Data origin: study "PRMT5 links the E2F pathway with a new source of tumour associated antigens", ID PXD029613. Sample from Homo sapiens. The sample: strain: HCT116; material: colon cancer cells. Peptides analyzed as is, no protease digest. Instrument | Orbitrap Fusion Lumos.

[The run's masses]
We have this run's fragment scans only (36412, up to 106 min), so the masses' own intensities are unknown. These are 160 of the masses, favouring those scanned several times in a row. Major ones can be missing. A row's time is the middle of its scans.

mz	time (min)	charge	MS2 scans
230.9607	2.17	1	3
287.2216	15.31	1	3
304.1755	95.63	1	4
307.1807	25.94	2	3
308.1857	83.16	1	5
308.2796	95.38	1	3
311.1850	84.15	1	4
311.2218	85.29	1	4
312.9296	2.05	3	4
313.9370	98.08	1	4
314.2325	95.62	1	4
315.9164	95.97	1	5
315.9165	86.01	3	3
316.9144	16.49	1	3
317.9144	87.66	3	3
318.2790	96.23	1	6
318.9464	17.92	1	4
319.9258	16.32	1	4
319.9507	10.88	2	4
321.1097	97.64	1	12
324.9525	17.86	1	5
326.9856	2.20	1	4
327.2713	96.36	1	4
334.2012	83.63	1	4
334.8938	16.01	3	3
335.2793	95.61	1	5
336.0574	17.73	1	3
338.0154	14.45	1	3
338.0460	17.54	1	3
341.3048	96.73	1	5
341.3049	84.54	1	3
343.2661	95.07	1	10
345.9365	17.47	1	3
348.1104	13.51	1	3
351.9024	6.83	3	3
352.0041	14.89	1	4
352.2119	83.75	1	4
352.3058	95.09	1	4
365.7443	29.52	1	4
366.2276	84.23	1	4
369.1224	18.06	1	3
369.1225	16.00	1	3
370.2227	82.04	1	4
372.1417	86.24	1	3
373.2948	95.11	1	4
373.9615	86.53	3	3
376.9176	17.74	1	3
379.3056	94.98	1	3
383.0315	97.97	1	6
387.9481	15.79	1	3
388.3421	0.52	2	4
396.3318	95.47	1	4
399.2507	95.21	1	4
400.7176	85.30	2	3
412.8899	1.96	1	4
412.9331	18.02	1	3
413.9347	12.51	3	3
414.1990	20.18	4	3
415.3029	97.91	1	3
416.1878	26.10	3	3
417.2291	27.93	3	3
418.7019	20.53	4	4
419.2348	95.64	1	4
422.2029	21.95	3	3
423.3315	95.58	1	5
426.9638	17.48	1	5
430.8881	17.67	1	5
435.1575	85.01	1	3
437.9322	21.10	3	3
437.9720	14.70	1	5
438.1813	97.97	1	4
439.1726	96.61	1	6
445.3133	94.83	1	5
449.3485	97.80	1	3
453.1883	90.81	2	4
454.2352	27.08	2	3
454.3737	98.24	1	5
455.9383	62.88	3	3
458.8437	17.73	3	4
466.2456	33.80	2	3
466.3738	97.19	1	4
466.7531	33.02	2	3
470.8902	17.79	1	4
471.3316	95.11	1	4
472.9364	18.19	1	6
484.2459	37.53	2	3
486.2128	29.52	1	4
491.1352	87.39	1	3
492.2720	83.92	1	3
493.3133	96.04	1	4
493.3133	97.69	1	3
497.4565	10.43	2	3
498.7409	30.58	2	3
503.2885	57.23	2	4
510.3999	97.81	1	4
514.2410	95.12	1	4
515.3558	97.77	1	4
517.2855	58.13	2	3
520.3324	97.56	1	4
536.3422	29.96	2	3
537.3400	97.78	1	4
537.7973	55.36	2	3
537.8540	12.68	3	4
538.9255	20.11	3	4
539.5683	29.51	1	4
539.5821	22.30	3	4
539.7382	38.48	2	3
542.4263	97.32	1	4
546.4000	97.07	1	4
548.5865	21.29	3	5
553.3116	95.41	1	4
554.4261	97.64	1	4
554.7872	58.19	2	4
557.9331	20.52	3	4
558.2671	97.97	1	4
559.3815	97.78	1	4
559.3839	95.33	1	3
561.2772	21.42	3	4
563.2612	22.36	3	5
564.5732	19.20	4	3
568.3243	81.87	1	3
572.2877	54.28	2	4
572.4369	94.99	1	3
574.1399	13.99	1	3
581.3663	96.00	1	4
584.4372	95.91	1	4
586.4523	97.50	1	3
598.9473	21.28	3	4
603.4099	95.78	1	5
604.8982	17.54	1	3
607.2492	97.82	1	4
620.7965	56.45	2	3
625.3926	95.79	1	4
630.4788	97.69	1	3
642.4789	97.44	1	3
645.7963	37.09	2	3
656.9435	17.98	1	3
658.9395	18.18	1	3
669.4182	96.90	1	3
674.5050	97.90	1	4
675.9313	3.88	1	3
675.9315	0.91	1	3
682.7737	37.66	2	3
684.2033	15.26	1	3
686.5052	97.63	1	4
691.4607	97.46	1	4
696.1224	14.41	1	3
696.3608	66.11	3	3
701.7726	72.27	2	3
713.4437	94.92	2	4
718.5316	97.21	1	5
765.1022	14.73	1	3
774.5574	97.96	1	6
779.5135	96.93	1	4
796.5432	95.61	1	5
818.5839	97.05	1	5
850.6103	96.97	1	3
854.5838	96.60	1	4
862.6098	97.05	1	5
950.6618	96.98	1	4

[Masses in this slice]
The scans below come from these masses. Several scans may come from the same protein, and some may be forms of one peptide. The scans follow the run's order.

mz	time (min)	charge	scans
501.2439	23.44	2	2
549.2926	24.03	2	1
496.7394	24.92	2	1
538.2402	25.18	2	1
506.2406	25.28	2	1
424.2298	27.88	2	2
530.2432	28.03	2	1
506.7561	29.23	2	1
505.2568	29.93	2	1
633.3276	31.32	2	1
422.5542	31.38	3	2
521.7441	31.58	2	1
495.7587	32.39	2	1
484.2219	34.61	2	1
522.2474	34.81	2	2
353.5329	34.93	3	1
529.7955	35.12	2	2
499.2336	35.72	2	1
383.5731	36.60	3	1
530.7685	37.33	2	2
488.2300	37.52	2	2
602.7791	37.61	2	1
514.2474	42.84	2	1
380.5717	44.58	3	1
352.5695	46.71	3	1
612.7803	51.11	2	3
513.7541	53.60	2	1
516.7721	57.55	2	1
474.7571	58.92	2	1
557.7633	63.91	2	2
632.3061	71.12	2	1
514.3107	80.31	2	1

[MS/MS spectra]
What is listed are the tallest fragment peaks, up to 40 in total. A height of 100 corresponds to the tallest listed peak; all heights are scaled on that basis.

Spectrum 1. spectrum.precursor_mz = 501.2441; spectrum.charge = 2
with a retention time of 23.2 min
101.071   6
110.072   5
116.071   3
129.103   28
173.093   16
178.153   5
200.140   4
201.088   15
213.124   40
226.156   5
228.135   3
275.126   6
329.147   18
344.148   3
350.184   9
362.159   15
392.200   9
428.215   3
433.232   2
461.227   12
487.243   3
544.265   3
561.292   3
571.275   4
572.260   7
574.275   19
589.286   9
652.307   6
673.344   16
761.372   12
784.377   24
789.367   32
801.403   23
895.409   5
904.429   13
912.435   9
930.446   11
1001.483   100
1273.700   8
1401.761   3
Plausible peptides:
* AEQVSHHPP, 0.99
Source protein: Oxysterol-binding protein-related protein 9 (OSBPL9, Q96SU4) (or a close relative)
Assignments: [(101.071, "immonium Q"), (110.072, "immonium H"), (116.071, "y1"), (173.093, "a2"), (200.140, "internal QV-CO"), (201.088, "b2"), (213.124, "y2"), (228.135, "internal QV"), (275.126, "internal HH"), (329.147, "b3"), (344.148, "internal SHH-H2O"), (350.184, "y3"), (362.159, "internal SHH"), (392.200, "y7-H2O^2"), (428.215, "b4"), (461.227, "internal VSHH"), (487.243, "y4"), (574.275, "y5"), (652.307, "b6"), (673.344, "y6"), (761.372, "a7"), (784.377, "y7-NH3"), (789.367, "b7"), (801.403, "y7"), (912.435, "y8-H2O"), (930.446, "y8"), (1001.483, "precursor")]

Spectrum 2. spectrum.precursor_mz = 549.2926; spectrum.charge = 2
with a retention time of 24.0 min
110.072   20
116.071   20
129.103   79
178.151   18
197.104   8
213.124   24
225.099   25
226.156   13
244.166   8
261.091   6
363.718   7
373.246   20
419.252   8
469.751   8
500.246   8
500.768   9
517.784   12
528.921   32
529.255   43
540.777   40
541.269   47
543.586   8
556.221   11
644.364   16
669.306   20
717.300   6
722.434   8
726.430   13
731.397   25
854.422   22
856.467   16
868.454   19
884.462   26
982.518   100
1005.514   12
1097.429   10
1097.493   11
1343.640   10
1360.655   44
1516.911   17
Plausible peptides:
* MESHAIGKKP, 0.99
Source protein: snRNA-activating protein complex subunit 3 (SNAPC3, Q92966)
Assignments: [(110.072, "immonium H"), (116.071, "y1"), (226.156, "y2-H2O"), (244.166, "y2"), (261.091, "b2"), (419.252, "y8^2"), (540.777, "precursor-NH3^2"), (556.221, "b5"), (669.306, "b6"), (854.422, "b8"), (982.518, "b9")]

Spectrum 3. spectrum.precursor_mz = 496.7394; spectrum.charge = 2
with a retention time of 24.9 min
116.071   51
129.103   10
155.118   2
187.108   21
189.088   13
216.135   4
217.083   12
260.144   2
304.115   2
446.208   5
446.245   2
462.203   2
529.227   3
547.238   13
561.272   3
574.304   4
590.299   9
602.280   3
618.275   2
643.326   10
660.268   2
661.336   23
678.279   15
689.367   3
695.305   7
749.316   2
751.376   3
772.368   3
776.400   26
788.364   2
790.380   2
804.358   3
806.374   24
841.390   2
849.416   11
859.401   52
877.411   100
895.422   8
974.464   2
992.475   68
Plausible peptides:
* SESKDMKAP, 0.99
Source protein: Tetratricopeptide repeat protein 39C (TTC39C, Q8N584)
Assignments: [(116.071, "y1"), (187.108, "y2"), (189.088, "a2"), (216.135, "internal SK"), (217.083, "b2"), (260.144, "internal MK"), (304.115, "b3"), (446.208, "internal DMKA"), (446.245, "y4"), (462.203, "internal SKDM"), (529.227, "b5-H2O"), (547.238, "b5"), (561.272, "y5"), (660.268, "b6-H2O"), (678.279, "b6"), (689.367, "y6"), (776.400, "y7"), (788.364, "b7-H2O"), (806.374, "b7"), (849.416, "a8"), (859.401, "b8-H2O"), (877.411, "b8"), (992.475, "precursor")]

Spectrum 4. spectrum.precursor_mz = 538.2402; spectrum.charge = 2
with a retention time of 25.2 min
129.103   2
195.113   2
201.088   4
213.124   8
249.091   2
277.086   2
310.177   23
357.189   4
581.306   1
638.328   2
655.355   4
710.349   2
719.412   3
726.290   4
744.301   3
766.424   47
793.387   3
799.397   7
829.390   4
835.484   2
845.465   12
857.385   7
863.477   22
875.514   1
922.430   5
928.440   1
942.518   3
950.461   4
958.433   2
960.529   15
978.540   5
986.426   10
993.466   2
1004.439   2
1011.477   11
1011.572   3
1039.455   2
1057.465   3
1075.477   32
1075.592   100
Plausible peptides:
* M[Oxidation]ESDKHLEA, 0.90
Source protein: Nuclear pore complex protein Nup98-Nup96 (NUP98, P52948)
Assignments: [(201.088, "y2-H2O"), (249.091, "a2"), (277.086, "b2"), (726.290, "b6-H2O"), (744.301, "b6"), (793.387, "b7-CH4SO"), (799.397, "y7"), (829.390, "a7"), (857.385, "b7"), (922.430, "b8-CH4SO"), (928.440, "y8"), (958.433, "a8"), (986.426, "b8"), (1075.477, "precursor")]

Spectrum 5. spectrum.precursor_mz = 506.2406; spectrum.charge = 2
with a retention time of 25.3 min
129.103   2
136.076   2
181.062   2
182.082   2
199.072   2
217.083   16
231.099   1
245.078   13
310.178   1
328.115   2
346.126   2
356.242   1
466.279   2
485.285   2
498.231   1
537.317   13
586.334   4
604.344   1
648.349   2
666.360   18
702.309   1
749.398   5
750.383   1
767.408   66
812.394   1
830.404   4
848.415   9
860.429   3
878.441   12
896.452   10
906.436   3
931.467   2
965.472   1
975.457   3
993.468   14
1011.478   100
Plausible peptides:
* DETEARKY, 0.99
Source protein: 18S rRNA (guanine-N(7))-methyltransferase (BUD23, O43709)
Assignments: [(136.076, "immonium Y"), (182.082, "y1"), (217.083, "a2"), (231.099, "internal ET"), (245.078, "b2"), (310.178, "y2"), (328.115, "b3-H2O"), (346.126, "b3"), (356.242, "internal ARK"), (466.279, "y3"), (485.285, "internal EARK"), (537.317, "y4"), (648.349, "y5-H2O"), (666.360, "y5"), (702.309, "b6"), (749.398, "y6-H2O"), (750.383, "y6-NH3"), (767.408, "y6"), (812.394, "b7-H2O"), (830.404, "b7"), (878.441, "y7-H2O"), (896.452, "y7"), (1011.478, "precursor")]

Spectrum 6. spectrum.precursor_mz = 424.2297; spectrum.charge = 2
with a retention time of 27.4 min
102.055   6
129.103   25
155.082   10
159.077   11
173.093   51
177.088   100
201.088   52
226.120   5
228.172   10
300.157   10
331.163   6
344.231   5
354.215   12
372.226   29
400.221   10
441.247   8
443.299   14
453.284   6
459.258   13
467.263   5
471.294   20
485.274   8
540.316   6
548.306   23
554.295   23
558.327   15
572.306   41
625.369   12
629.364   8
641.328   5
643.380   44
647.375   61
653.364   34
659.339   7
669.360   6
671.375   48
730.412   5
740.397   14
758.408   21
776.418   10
Plausible peptides:
* AEVKGSVSA, 0.99
Source protein: ATP-dependent DNA helicase Q5 (RECQL5, O94762)
Assignments: [(102.055, "immonium E"), (159.077, "y2-H2O"), (173.093, "a2"), (177.088, "y2"), (201.088, "b2"), (228.172, "internal VK"), (300.157, "b3"), (331.163, "internal GSVS"), (372.226, "internal VKGS"), (467.263, "b5-H2O"), (485.274, "b5"), (548.306, "y6"), (554.295, "b6-H2O"), (572.306, "b6"), (629.364, "y7-H2O"), (643.380, "a7"), (647.375, "y7"), (653.364, "b7-H2O"), (671.375, "b7"), (730.412, "a8"), (740.397, "b8-H2O"), (758.408, "b8"), (776.418, "y8")]

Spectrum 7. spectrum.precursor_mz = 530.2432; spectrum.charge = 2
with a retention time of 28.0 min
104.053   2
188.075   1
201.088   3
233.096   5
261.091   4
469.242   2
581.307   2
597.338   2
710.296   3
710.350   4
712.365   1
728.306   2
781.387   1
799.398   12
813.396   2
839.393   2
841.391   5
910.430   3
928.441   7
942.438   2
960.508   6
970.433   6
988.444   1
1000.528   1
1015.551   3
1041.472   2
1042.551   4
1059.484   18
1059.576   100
Against scan 4, the neutral mass is about 15.99 Da lighter. The peaks in common include scan 4's y7 and y8. Moved by the same mass: that scan's b2 to 261.091, b6 to 728.306, b7 to 841.391, b8 to 970.433.
Plausible peptides:
* MESDKHLEA, 0.99
Source protein: Nuclear pore complex protein Nup98-Nup96 (NUP98, P52948)
Assignments: [(104.053, "immonium M"), (201.088, "y2-H2O"), (233.096, "a2"), (261.091, "b2"), (469.242, "y4"), (597.338, "y5"), (710.296, "b6-H2O"), (712.365, "y6"), (728.306, "b6"), (781.387, "y7-H2O"), (799.398, "y7"), (813.396, "a7"), (841.391, "b7"), (910.430, "y8-H2O"), (928.441, "y8"), (942.438, "a8"), (970.433, "b8"), (1059.484, "precursor")]

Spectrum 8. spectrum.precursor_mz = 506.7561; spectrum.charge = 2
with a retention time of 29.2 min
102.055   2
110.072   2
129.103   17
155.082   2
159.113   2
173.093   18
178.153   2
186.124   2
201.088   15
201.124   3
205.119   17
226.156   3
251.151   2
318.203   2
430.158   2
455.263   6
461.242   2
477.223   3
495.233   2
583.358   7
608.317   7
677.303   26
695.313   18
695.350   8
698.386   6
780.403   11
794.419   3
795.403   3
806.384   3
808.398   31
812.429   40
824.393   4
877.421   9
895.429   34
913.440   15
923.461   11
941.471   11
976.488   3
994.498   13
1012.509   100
Plausible peptides:
* AENDKHLSV, 0.99
Source protein: NHS-like protein 3 (NHSL3, Q9P206)
Assignments: [(102.055, "immonium E"), (110.072, "immonium H"), (173.093, "a2"), (201.088, "b2"), (201.124, "internal LS"), (205.119, "y2"), (251.151, "internal HL"), (318.203, "y3"), (430.158, "b4"), (455.263, "y4"), (495.233, "internal NDKH"), (583.358, "y5"), (677.303, "b6-H2O"), (695.313, "b6"), (698.386, "y6"), (780.403, "a7"), (794.419, "y7-H2O"), (795.403, "y7-NH3"), (808.398, "b7"), (812.429, "y7"), (877.421, "b8-H2O"), (895.429, "b8"), (923.461, "y8-H2O"), (941.471, "y8"), (1012.509, "precursor")]

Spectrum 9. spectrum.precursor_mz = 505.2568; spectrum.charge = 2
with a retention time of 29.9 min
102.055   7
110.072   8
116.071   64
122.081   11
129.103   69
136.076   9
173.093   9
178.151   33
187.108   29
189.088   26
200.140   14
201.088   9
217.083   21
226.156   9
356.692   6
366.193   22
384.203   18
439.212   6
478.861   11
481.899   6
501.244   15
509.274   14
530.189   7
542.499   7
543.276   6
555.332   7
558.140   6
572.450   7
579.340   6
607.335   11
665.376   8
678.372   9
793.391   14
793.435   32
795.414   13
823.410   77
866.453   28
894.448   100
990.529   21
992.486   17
Plausible peptides:
* SEQRPPQAP, 0.99
Source protein: NHS-like protein 3 (NHSL3, Q9P206)
Assignments: [(102.055, "immonium E"), (116.071, "y1"), (187.108, "y2"), (189.088, "a2"), (217.083, "b2"), (439.212, "b8-NH3^2"), (501.244, "b4"), (509.274, "y5"), (665.376, "y6"), (793.435, "y7"), (795.414, "a7"), (823.410, "b7"), (866.453, "a8"), (894.448, "b8")]

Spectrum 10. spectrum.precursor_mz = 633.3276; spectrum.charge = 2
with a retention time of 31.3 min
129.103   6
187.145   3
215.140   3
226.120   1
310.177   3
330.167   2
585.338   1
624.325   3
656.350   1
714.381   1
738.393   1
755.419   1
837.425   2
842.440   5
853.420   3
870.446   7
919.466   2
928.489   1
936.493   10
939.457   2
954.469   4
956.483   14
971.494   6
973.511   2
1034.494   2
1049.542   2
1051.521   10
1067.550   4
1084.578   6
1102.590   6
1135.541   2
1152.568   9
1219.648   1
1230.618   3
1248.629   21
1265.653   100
Plausible peptides:
* LTDVREQNKY, 0.99
Source protein: ATPase family AAA domain-containing protein 5 (ATAD5, Q96QE3)
Assignments: [(187.145, "a2"), (215.140, "b2"), (310.177, "y2"), (330.167, "b3"), (585.338, "b5"), (624.325, "precursor-H2O^2"), (714.381, "b6"), (837.425, "y6"), (842.440, "b7"), (919.466, "y7-NH3"), (928.489, "a8"), (936.493, "y7"), (939.457, "b8-NH3"), (956.483, "b8"), (1034.494, "y8-NH3"), (1051.521, "y8"), (1067.550, "b9-NH3"), (1084.578, "b9"), (1135.541, "y9-NH3"), (1152.568, "y9"), (1265.653, "precursor")]

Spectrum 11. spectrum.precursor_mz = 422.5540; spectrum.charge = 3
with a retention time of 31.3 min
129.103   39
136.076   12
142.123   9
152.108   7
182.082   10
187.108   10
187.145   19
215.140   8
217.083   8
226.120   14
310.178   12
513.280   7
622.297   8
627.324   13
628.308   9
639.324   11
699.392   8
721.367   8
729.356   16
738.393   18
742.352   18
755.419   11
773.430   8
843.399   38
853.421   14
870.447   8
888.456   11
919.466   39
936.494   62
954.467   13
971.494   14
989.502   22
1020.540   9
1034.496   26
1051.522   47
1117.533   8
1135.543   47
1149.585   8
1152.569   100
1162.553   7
The same neutral mass as scan 10, in a different charge state and at about the same time. Shared peaks include scan 10's b2, y2, y7, y8 and y9.
Plausible peptides:
* LTDVREQNKY, 0.95
Source protein: ATPase family AAA domain-containing protein 5 (ATAD5, Q96QE3)
Assignments: [(136.076, "immonium Y"), (182.082, "y1"), (187.145, "a2"), (215.140, "b2"), (217.083, "internal TD"), (310.178, "y2"), (513.280, "internal VREQ"), (919.466, "y7-NH3"), (936.494, "y7"), (1034.496, "y8-NH3"), (1051.522, "y8"), (1135.543, "y9-NH3"), (1152.569, "y9")]

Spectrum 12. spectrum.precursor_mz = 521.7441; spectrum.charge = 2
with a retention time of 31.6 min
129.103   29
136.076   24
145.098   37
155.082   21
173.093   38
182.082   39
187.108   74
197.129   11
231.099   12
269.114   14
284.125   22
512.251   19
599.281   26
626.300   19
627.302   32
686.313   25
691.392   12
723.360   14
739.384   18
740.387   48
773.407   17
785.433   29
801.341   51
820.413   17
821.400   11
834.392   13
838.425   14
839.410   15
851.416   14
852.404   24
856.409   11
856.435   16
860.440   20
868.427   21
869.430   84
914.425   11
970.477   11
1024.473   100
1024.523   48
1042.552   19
Plausible peptides:
* QLDSSSSRY, 0.99
Source protein: Conserved oligomeric Golgi complex subunit 1 (COG1, Q8WTW3)
Assignments: [(136.076, "immonium Y"), (182.082, "y1"), (512.251, "y4"), (599.281, "y5"), (686.313, "y6"), (801.341, "y7"), (914.425, "y8")]

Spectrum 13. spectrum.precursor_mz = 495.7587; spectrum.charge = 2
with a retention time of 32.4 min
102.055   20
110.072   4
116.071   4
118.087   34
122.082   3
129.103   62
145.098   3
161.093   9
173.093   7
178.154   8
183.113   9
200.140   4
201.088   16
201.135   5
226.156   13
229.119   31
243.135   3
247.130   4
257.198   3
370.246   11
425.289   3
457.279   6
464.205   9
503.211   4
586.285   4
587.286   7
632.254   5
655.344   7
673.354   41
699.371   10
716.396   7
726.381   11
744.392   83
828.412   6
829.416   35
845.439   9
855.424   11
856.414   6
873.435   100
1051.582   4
Plausible peptides:
* KLQSSEAEV, 0.99
Source protein: Ribosome-binding protein 1 (RRBP1, Q9P2E9)
Assignments: [(102.055, "immonium E"), (118.087, "y1"), (173.093, "internal EA-CO"), (201.088, "internal EA"), (229.119, "y2-H2O"), (247.130, "y2"), (370.246, "b3"), (457.279, "b4"), (655.344, "b6-H2O"), (673.354, "b6"), (716.396, "a7"), (726.381, "b7-H2O"), (744.392, "b7"), (845.439, "a8"), (855.424, "b8-H2O"), (856.414, "b8-NH3"), (873.435, "b8")]

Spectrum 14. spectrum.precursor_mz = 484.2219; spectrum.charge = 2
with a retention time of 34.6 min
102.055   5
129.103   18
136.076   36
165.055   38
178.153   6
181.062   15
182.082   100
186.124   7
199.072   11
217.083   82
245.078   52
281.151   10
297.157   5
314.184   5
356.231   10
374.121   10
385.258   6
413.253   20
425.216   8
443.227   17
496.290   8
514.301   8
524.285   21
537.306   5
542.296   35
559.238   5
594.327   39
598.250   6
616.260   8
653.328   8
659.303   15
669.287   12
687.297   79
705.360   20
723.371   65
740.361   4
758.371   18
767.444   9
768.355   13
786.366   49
Plausible peptides:
* DEEGKGAVY, 0.99
Source protein: Proteasome subunit beta type-1 (PSMB1, P20618)
Assignments: [(102.055, "immonium E"), (136.076, "immonium Y"), (182.082, "y1"), (186.124, "internal GK"), (217.083, "a2"), (245.078, "b2"), (281.151, "y2"), (314.184, "internal GKGA"), (356.231, "internal KGAV"), (374.121, "b3"), (537.306, "y5"), (559.238, "b5"), (594.327, "y6"), (598.250, "b6-H2O"), (616.260, "b6"), (659.303, "a7"), (669.287, "b7-H2O"), (687.297, "b7"), (705.360, "y7-H2O"), (723.371, "y7"), (758.371, "a8"), (768.355, "b8-H2O"), (786.366, "b8")]

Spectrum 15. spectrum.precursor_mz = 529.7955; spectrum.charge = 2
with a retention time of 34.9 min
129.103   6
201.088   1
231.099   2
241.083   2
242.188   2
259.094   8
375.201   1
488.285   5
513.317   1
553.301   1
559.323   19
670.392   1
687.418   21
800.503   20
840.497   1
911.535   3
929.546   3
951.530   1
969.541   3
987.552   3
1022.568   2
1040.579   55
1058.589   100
Plausible peptides:
* EEIKALREA, 0.99
Source protein: Spectrin alpha chain, non-erythrocytic 1 (SPTAN1, Q13813)
Assignments: [(201.088, "y2-H2O"), (231.099, "a2"), (241.083, "b2-H2O"), (259.094, "b2"), (375.201, "y3"), (488.285, "y4"), (553.301, "b5-H2O"), (559.323, "y5"), (670.392, "y6-NH3"), (687.418, "y6"), (800.503, "y7"), (840.497, "b7"), (911.535, "y8-H2O"), (929.546, "y8"), (951.530, "b8-H2O"), (969.541, "b8"), (1058.589, "precursor")]

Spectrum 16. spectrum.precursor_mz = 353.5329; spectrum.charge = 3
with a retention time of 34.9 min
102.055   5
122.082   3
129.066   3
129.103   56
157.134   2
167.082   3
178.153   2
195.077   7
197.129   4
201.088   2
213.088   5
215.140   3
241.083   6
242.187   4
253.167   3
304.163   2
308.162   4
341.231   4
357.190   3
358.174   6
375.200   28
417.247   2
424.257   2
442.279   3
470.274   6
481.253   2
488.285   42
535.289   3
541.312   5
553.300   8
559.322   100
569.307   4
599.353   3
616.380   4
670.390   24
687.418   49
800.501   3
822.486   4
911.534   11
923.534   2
The same neutral mass as scan 15, in a different charge state and at about the same time. Shared peaks include that scan's y3, y4, y5, y6 and y7.
Plausible peptides:
* EEIKALREA, 0.95
Source protein: Spectrin alpha chain, non-erythrocytic 1 (SPTAN1, Q13813)
Assignments: [(102.055, "a1"), (201.088, "y2-H2O"), (241.083, "b2-H2O"), (242.187, "internal IK"), (341.231, "internal ALR"), (357.190, "y3-H2O"), (358.174, "y3-NH3"), (375.200, "y3"), (470.274, "y4-H2O"), (488.285, "y4"), (541.312, "y5-H2O"), (553.300, "b5-H2O"), (559.322, "y5"), (670.390, "y6-NH3"), (687.418, "y6"), (800.501, "y7"), (822.486, "b7-H2O"), (911.534, "y8-H2O")]

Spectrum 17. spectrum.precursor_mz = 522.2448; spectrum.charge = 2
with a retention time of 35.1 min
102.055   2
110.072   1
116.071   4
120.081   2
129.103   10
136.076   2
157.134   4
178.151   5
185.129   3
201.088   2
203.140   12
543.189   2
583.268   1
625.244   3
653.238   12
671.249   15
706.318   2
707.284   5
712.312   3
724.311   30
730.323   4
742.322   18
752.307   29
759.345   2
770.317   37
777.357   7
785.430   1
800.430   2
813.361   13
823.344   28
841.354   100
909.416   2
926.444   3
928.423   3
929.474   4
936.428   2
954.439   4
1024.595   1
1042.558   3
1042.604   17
Plausible peptides:
* EEM[Oxidation]HQVAIA, 0.99
Source protein: Nuclear pore complex protein Nup85 (NUP85, Q9BW27)
Assignments: [(102.055, "a1"), (110.072, "immonium H"), (185.129, "y2-H2O"), (203.140, "y2"), (543.189, "b4"), (653.238, "b5-H2O"), (671.249, "b5"), (706.318, "b6-CH4SO"), (742.322, "a6"), (752.307, "b6-H2O"), (770.317, "b6"), (777.357, "b7-CH4SO"), (813.361, "a7"), (823.344, "b7-H2O"), (841.354, "b7"), (926.444, "a8"), (936.428, "b8-H2O"), (954.439, "b8")]

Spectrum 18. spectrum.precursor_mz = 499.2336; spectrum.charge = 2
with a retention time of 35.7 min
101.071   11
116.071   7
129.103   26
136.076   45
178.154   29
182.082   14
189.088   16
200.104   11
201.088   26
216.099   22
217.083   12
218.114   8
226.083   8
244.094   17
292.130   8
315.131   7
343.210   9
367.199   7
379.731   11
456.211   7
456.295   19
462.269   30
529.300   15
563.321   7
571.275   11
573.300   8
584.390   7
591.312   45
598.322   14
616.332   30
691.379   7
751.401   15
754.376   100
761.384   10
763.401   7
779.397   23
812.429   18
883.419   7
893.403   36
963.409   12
Plausible peptides:
* NEYESRSL, 0.99
Source protein: Oxysterol-binding protein-related protein 9 (OSBPL9, Q96SU4)
Assignments: [(136.076, "immonium Y"), (216.099, "a2"), (226.083, "b2-H2O"), (244.094, "b2"), (462.269, "y4"), (573.300, "y5-H2O"), (591.312, "y5"), (754.376, "y6"), (883.419, "y7")]

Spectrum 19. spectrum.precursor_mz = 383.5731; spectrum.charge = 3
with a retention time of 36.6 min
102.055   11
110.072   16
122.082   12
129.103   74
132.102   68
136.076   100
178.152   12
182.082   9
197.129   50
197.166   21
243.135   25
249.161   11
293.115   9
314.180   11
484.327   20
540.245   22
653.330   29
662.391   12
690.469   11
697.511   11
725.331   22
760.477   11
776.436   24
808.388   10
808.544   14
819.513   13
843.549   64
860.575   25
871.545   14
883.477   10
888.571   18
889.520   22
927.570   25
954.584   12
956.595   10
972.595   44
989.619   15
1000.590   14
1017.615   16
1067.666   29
Plausible peptides:
* KLNKKLYEL, 0.75
* KLKNYLKEI, 0.15
The fragments do not clearly separate these candidates.
Source protein: Calpain-1 catalytic subunit (CAPN1, P07384), if the peptide is right
Assignments, assuming the first: [(102.055, "immonium E"), (132.102, "y1"), (136.076, "immonium Y"), (243.135, "y2-H2O"), (484.327, "b4"), (860.575, "a7"), (871.545, "b7-NH3"), (888.571, "b7"), (889.520, "y7-H2O"), (989.619, "a8"), (1000.590, "b8-NH3"), (1017.615, "b8")]

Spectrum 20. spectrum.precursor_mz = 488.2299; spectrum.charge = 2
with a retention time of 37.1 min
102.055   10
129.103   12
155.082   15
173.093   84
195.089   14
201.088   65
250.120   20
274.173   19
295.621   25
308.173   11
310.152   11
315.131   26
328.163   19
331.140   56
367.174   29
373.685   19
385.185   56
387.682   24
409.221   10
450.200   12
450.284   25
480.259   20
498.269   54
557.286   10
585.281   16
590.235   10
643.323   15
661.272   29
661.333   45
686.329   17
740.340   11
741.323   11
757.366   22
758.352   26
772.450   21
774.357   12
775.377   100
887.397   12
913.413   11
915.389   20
Plausible peptides:
* AENYLGHTA, 0.99
Source protein: Stress-70 protein, mitochondrial (HSPA9, P38646)
Assignments: [(102.055, "immonium E"), (173.093, "a2"), (195.089, "internal GH"), (201.088, "b2"), (308.173, "internal LGH"), (310.152, "y3-H2O"), (315.131, "b3"), (328.163, "y3"), (367.174, "y4-H2O"), (385.185, "y4"), (409.221, "internal LGHT"), (480.259, "y5-H2O"), (498.269, "y5"), (643.323, "y6-H2O"), (661.333, "y6"), (757.366, "y7-H2O"), (758.352, "y7-NH3"), (775.377, "y7"), (887.397, "y8-NH3")]

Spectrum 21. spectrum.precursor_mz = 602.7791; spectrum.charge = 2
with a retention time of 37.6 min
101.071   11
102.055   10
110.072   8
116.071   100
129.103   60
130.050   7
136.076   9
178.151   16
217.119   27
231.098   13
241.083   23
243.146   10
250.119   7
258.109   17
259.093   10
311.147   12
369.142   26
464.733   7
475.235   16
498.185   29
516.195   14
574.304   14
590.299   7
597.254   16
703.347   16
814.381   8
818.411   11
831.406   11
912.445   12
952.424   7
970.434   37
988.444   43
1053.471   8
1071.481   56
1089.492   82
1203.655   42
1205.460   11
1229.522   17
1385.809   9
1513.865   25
Plausible peptides:
* EEQEVNKMTP, 0.99
Source protein: Bargin (BARGIN, Q6ZT62) (or a close relative)
Assignments: [(101.071, "immonium Q"), (102.055, "a1"), (116.071, "y1"), (217.119, "y2"), (231.098, "a2"), (241.083, "b2-H2O"), (243.146, "internal NK"), (258.109, "internal EQ"), (259.093, "b2"), (369.142, "b3-H2O"), (464.733, "y8-H2O^2"), (475.235, "internal NKMT"), (498.185, "b4-H2O"), (516.195, "b4"), (590.299, "y5"), (597.254, "b5-H2O"), (818.411, "y7"), (970.434, "b8-H2O"), (988.444, "b8"), (1071.481, "b9-H2O"), (1089.492, "b9")]

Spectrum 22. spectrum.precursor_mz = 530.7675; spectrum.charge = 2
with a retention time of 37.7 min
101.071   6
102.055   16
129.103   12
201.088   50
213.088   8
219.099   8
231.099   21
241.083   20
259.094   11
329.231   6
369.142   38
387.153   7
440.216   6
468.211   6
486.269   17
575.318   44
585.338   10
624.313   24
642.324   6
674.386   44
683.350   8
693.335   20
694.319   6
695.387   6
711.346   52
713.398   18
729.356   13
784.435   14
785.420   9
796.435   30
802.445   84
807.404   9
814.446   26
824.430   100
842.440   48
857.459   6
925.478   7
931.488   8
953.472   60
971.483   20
Plausible peptides:
* EEQVRSLEA, 0.99
Source protein: Transcription factor AP-4 (TFAP4, Q01664)
Assignments: [(101.071, "immonium Q"), (102.055, "a1"), (201.088, "y2-H2O"), (219.099, "y2"), (231.099, "a2"), (241.083, "b2-H2O"), (259.094, "b2"), (369.142, "b3-H2O"), (387.153, "b3"), (468.211, "b4-H2O"), (486.269, "internal RSLE"), (575.318, "y5"), (624.313, "b5-H2O"), (642.324, "b5"), (674.386, "y6"), (711.346, "b6-H2O"), (729.356, "b6"), (784.435, "y7-H2O"), (785.420, "y7-NH3"), (802.445, "y7"), (814.446, "a7"), (824.430, "b7-H2O"), (842.440, "b7"), (931.488, "y8"), (953.472, "b8-H2O"), (971.483, "b8")]

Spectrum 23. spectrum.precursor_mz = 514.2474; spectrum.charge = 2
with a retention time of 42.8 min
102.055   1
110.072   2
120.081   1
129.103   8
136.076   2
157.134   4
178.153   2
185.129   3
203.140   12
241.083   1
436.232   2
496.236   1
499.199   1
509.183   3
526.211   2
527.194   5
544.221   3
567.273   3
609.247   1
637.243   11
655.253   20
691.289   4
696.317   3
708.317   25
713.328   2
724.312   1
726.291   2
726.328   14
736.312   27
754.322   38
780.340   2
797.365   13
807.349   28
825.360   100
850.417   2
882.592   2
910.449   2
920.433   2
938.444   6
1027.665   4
Relative to scan 17, this peptide measures about 15.99 Da lighter. Shared peaks include that scan's y2. Moved by the same mass: that scan's b4 to 527.194, b5 to 655.253, b6 to 754.322, b7 to 825.360, b8 to 938.444.
Plausible peptides:
* EEMHQVAIA, 0.99
Source protein: Nuclear pore complex protein Nup85 (NUP85, Q9BW27)
Assignments: [(102.055, "a1"), (110.072, "immonium H"), (185.129, "y2-H2O"), (203.140, "y2"), (241.083, "b2-H2O"), (436.232, "internal HQVA"), (496.236, "internal MHQV"), (499.199, "a4"), (509.183, "b4-H2O"), (526.211, "internal EMHQ"), (527.194, "b4"), (637.243, "b5-H2O"), (655.253, "b5"), (726.328, "a6"), (736.312, "b6-H2O"), (754.322, "b6"), (797.365, "a7"), (807.349, "b7-H2O"), (825.360, "b7"), (910.449, "a8"), (920.433, "b8-H2O"), (938.444, "b8")]

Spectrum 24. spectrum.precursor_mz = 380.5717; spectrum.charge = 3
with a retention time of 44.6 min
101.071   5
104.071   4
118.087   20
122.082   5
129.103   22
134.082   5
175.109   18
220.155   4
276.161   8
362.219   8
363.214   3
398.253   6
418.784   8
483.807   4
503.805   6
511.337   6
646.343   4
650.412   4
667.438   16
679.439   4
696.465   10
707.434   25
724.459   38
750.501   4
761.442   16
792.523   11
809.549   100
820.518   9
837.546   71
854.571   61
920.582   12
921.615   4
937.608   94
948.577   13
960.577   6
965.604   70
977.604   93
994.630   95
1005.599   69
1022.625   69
Plausible peptides:
* RIAGIRGIQGV, 0.99
Source protein: Protein EFR3 homolog A (EFR3A, Q14156)
Assignments: [(101.071, "immonium Q"), (118.087, "y1"), (175.109, "y2"), (398.253, "b4"), (511.337, "b5"), (650.412, "b6-NH3"), (667.438, "b6"), (696.465, "a7"), (707.434, "b7-NH3"), (724.459, "b7"), (809.549, "a8"), (820.518, "b8-NH3"), (837.546, "b8"), (937.608, "a9"), (948.577, "b9-NH3"), (965.604, "b9"), (994.630, "a10"), (1005.599, "b10-NH3"), (1022.625, "b10")]

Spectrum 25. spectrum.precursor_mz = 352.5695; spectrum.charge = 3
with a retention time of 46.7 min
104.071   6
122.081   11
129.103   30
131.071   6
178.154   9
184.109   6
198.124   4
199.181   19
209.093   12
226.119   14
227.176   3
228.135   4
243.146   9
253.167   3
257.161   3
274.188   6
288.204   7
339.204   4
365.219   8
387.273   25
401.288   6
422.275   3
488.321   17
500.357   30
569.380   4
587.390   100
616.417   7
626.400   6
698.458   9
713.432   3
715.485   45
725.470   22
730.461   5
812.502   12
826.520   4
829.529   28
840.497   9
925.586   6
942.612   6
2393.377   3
Plausible peptides:
* LLNKSIIRV, 0.99
Source protein: DNA replication licensing factor MCM6 (MCM6, Q14566)
Assignments: [(199.181, "a2"), (227.176, "b2"), (228.135, "internal LN"), (243.146, "internal NK"), (257.161, "y2-NH3"), (274.188, "y2"), (387.273, "y3"), (500.357, "y4"), (569.380, "y5-H2O"), (587.390, "y5"), (698.458, "y6-NH3"), (715.485, "y6"), (812.502, "y7-NH3"), (829.529, "y7"), (925.586, "y8-NH3"), (942.612, "y8")]

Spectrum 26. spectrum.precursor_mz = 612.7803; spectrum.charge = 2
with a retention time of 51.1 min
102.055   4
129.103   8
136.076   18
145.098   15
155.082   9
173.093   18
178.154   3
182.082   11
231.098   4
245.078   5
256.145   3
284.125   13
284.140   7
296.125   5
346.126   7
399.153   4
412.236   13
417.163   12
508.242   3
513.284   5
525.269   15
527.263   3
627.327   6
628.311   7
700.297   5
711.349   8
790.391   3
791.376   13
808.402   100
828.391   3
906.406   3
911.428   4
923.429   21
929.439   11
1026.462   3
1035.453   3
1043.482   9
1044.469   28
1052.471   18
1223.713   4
Plausible peptides:
* ATEDPWKTNY, 0.99
Source protein: S-formylglutathione hydrolase (ESD, P10768)
Assignments: [(102.055, "immonium E"), (136.076, "immonium Y"), (145.098, "a2"), (155.082, "b2-H2O"), (173.093, "b2"), (182.082, "y1"), (231.098, "internal TE"), (245.078, "internal ED"), (256.145, "internal PW-CO"), (284.125, "b3-H2O"), (284.140, "internal PW"), (296.125, "y2"), (346.126, "internal TED"), (399.153, "b4-H2O"), (412.236, "internal PWK"), (417.163, "b4"), (508.242, "y4-NH3"), (513.284, "internal PWKT"), (525.269, "y4"), (527.263, "internal DPWK"), (627.327, "internal PWKTN"), (700.297, "b6"), (711.349, "y5"), (790.391, "y6-H2O"), (791.376, "y6-NH3"), (808.402, "y6"), (828.391, "b7"), (906.406, "y7-NH3"), (911.428, "b8-H2O"), (923.429, "y7"), (929.439, "b8"), (1026.462, "b9-NH3"), (1035.453, "y8-NH3"), (1043.482, "b9"), (1052.471, "y8")]

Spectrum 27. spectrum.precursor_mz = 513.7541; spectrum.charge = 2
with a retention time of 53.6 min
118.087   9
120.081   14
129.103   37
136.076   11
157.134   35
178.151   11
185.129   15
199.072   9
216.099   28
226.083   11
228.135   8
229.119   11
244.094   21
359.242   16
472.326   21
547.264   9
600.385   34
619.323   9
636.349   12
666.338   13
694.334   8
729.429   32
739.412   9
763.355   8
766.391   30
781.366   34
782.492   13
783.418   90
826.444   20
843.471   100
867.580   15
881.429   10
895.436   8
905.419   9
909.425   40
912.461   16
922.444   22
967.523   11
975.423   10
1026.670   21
Plausible peptides:
* NEFRFSQV, 0.99
Source protein: Acid-sensing ion channel 1 (ASIC1, P78348)
Assignments: [(118.087, "y1"), (120.081, "immonium F"), (216.099, "a2"), (226.083, "b2-H2O"), (228.135, "y2-H2O"), (229.119, "y2-NH3"), (244.094, "b2"), (547.264, "b4"), (619.323, "y5-NH3"), (636.349, "y5"), (666.338, "a5"), (694.334, "b5"), (763.355, "b6-H2O"), (766.391, "y6-NH3"), (781.366, "b6"), (783.418, "y6"), (881.429, "a7"), (895.436, "y7-NH3"), (909.425, "b7"), (912.461, "y7")]
Further peaks fit a co-eluting peptide: ALNEQIARL (2+), giving b2 185.129, y3 359.242, y4 472.326, y5 600.385, y6 729.429, y7 843.471

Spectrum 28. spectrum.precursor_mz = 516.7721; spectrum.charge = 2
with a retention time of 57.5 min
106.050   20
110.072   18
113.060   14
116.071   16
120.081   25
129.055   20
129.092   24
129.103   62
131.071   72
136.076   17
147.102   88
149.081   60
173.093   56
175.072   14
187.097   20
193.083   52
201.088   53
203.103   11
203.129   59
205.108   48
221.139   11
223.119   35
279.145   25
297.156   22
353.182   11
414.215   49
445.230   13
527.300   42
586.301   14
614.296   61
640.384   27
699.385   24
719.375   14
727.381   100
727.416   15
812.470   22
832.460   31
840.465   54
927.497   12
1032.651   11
Plausible peptides:
* AELYHIISS, 0.99
Source protein: Proteasome activator complex subunit 2 (PSME2, Q9UL46)
Assignments: [(106.050, "y1"), (110.072, "immonium H"), (136.076, "immonium Y"), (173.093, "a2"), (175.072, "y2-H2O"), (193.083, "y2"), (201.088, "b2"), (414.215, "internal LYH"), (527.300, "internal LYHI"), (586.301, "a5"), (614.296, "b5"), (699.385, "a6"), (719.375, "y6"), (727.381, "b6"), (812.470, "a7"), (832.460, "y7"), (840.465, "b7"), (927.497, "b8")]

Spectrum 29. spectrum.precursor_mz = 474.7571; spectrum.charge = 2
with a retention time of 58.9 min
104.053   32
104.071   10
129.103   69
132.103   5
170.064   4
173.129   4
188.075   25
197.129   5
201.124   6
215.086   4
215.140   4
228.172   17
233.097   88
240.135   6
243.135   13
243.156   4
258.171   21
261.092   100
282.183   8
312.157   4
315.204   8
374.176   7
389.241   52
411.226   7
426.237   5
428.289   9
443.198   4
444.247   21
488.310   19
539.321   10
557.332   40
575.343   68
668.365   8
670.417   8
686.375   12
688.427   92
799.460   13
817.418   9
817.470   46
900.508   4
Plausible peptides:
* MEISVKEL, 0.99
Source protein: Calpain-1 catalytic subunit (CAPN1, P07384)
Assignments: [(104.053, "immonium M"), (132.103, "y1"), (173.129, "internal IS-CO"), (201.124, "internal IS"), (228.172, "internal VK"), (233.097, "a2"), (243.135, "y2-H2O"), (261.092, "b2"), (315.204, "internal SVK"), (374.176, "b3"), (389.241, "y3"), (428.289, "internal ISVK"), (443.198, "b4-H2O"), (444.247, "internal SVKE"), (488.310, "y4"), (557.332, "y5-H2O"), (575.343, "y5"), (670.417, "y6-H2O"), (688.427, "y6"), (799.460, "y7-H2O"), (817.418, "b7"), (817.470, "y7")]

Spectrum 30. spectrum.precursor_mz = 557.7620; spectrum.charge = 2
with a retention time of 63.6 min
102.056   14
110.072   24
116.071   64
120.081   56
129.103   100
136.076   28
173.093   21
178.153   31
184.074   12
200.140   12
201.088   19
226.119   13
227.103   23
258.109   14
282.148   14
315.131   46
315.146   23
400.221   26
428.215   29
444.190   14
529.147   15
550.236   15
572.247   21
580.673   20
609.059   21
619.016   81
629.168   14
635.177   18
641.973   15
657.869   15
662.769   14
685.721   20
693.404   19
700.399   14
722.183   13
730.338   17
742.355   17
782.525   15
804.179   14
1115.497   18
Plausible peptides:
* AENIWQEQP, 0.90
Source protein: Mitotic checkpoint serine/threonine-protein kinase BUB1 beta (BUB1B, O60566)
Assignments: [(102.056, "immonium E"), (116.071, "y1"), (173.093, "a2"), (201.088, "b2"), (226.119, "y2-H2O"), (227.103, "y2-NH3"), (315.131, "b3"), (400.221, "a4"), (428.215, "b4"), (444.190, "internal WQE"), (572.247, "internal WQEQ"), (742.355, "b6")]

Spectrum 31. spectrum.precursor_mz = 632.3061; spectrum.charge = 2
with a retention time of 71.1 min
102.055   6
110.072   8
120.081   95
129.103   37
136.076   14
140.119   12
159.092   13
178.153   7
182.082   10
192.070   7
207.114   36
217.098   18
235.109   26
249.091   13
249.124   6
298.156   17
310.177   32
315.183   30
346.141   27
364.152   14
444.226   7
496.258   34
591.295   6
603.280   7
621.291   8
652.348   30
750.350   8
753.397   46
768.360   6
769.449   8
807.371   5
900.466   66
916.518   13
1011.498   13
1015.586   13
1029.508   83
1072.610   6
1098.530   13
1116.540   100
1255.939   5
Plausible peptides:
* FSEFTGVWKY, 0.99
Source protein: Programmed cell death protein 6 (PDCD6, O75340)
Assignments: [(102.055, "immonium E"), (120.081, "immonium F"), (136.076, "immonium Y"), (159.092, "immonium W"), (182.082, "y1"), (207.114, "a2"), (217.098, "b2-H2O"), (235.109, "b2"), (249.124, "internal FT"), (310.177, "y2"), (315.183, "internal WK"), (346.141, "b3-H2O"), (364.152, "b3"), (444.226, "internal TGVW"), (496.258, "y3"), (652.348, "y5"), (750.350, "b7-H2O"), (753.397, "y6"), (768.360, "b7"), (900.466, "y7"), (1011.498, "y8-H2O"), (1029.508, "y8"), (1098.530, "y9-H2O"), (1116.540, "y9")]

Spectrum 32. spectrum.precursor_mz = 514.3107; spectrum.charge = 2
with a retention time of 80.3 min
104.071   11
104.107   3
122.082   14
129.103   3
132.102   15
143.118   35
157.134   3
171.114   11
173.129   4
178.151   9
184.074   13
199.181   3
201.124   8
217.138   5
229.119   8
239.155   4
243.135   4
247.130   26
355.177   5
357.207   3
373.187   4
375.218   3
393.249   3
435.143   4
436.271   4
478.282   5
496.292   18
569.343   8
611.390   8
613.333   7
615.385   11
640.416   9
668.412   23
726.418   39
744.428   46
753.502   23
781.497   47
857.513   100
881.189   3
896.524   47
Plausible peptides:
* GLLERVIDL, 0.98
Source protein: Ataxin-10 (ATXN10, Q9UBB4)
Assignments: [(132.102, "y1"), (143.118, "a2"), (171.114, "b2"), (229.119, "y2-H2O"), (243.135, "internal LE"), (247.130, "y2"), (569.343, "b5"), (615.385, "y5"), (640.416, "a6"), (668.412, "b6"), (726.418, "y6-H2O"), (744.428, "y6"), (753.502, "a7"), (781.497, "b7"), (857.513, "y7"), (896.524, "b8")]

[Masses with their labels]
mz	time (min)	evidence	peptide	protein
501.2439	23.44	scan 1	AEQVSHHPP	OSBPL9 (or a close relative)
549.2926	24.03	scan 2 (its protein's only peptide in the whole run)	MESHAIGKKP	SNAPC3 (rests on one peptide)
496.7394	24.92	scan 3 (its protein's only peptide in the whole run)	SESKDMKAP	TTC39C (rests on one peptide)
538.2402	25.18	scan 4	M[Oxidation]ESDKHLEA	NUP98
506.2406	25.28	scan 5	DETEARKY	BUD23
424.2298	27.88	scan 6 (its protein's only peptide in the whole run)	AEVKGSVSA	RECQL5 (rests on one peptide)
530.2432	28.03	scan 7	MESDKHLEA	NUP98
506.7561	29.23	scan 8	AENDKHLSV	NHSL3
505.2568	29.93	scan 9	SEQRPPQAP	NHSL3
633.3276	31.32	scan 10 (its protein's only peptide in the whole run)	LTDVREQNKY	ATAD5 (rests on one peptide)
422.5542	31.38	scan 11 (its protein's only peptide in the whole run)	LTDVREQNKY	ATAD5 (rests on one peptide)
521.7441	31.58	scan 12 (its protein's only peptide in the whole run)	QLDSSSSRY	COG1 (rests on one peptide)
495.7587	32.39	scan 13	KLQSSEAEV	RRBP1
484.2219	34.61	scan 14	DEEGKGAVY	PSMB1
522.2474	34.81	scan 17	EEM[Oxidation]HQVAIA	NUP85
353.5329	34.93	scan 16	EEIKALREA	SPTAN1
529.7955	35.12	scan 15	EEIKALREA	SPTAN1
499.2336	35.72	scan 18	NEYESRSL	OSBPL9
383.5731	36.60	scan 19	KLNKKLYEL (uncertain)	CAPN1, if the peptide is right
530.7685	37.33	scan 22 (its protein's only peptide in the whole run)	EEQVRSLEA	TFAP4 (rests on one peptide)
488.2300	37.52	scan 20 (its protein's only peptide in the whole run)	AENYLGHTA	HSPA9 (rests on one peptide)
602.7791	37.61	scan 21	EEQEVNKMTP	BARGIN (or a close relative)
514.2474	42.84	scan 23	EEMHQVAIA	NUP85
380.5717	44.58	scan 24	RIAGIRGIQGV	EFR3A
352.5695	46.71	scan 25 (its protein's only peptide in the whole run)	LLNKSIIRV	MCM6 (rests on one peptide)
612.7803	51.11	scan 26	ATEDPWKTNY	ESD
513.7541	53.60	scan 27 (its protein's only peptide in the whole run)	NEFRFSQV	ASIC1 (rests on one peptide)
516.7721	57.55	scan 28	AELYHIISS	PSME2
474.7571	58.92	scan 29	MEISVKEL	CAPN1
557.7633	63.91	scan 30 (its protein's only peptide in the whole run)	AENIWQEQP	BUB1B (rests on one peptide)
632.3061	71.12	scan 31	FSEFTGVWKY	PDCD6
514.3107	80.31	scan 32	GLLERVIDL	ATXN10

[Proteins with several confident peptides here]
- Scans 1 and 18: 2 peptides of Oxysterol-binding protein-related protein 9 (OSBPL9, Q96SU4). These scans cover residues 496-504 and 661-668 of its 736 residues. 1 of the peptides could also come from a close relative.
- Scans 8 and 9: 2 peptides of NHS-like protein 3 (NHSL3, Q9P206). These scans cover residues 24-32 and 948-956 of its 1035 residues.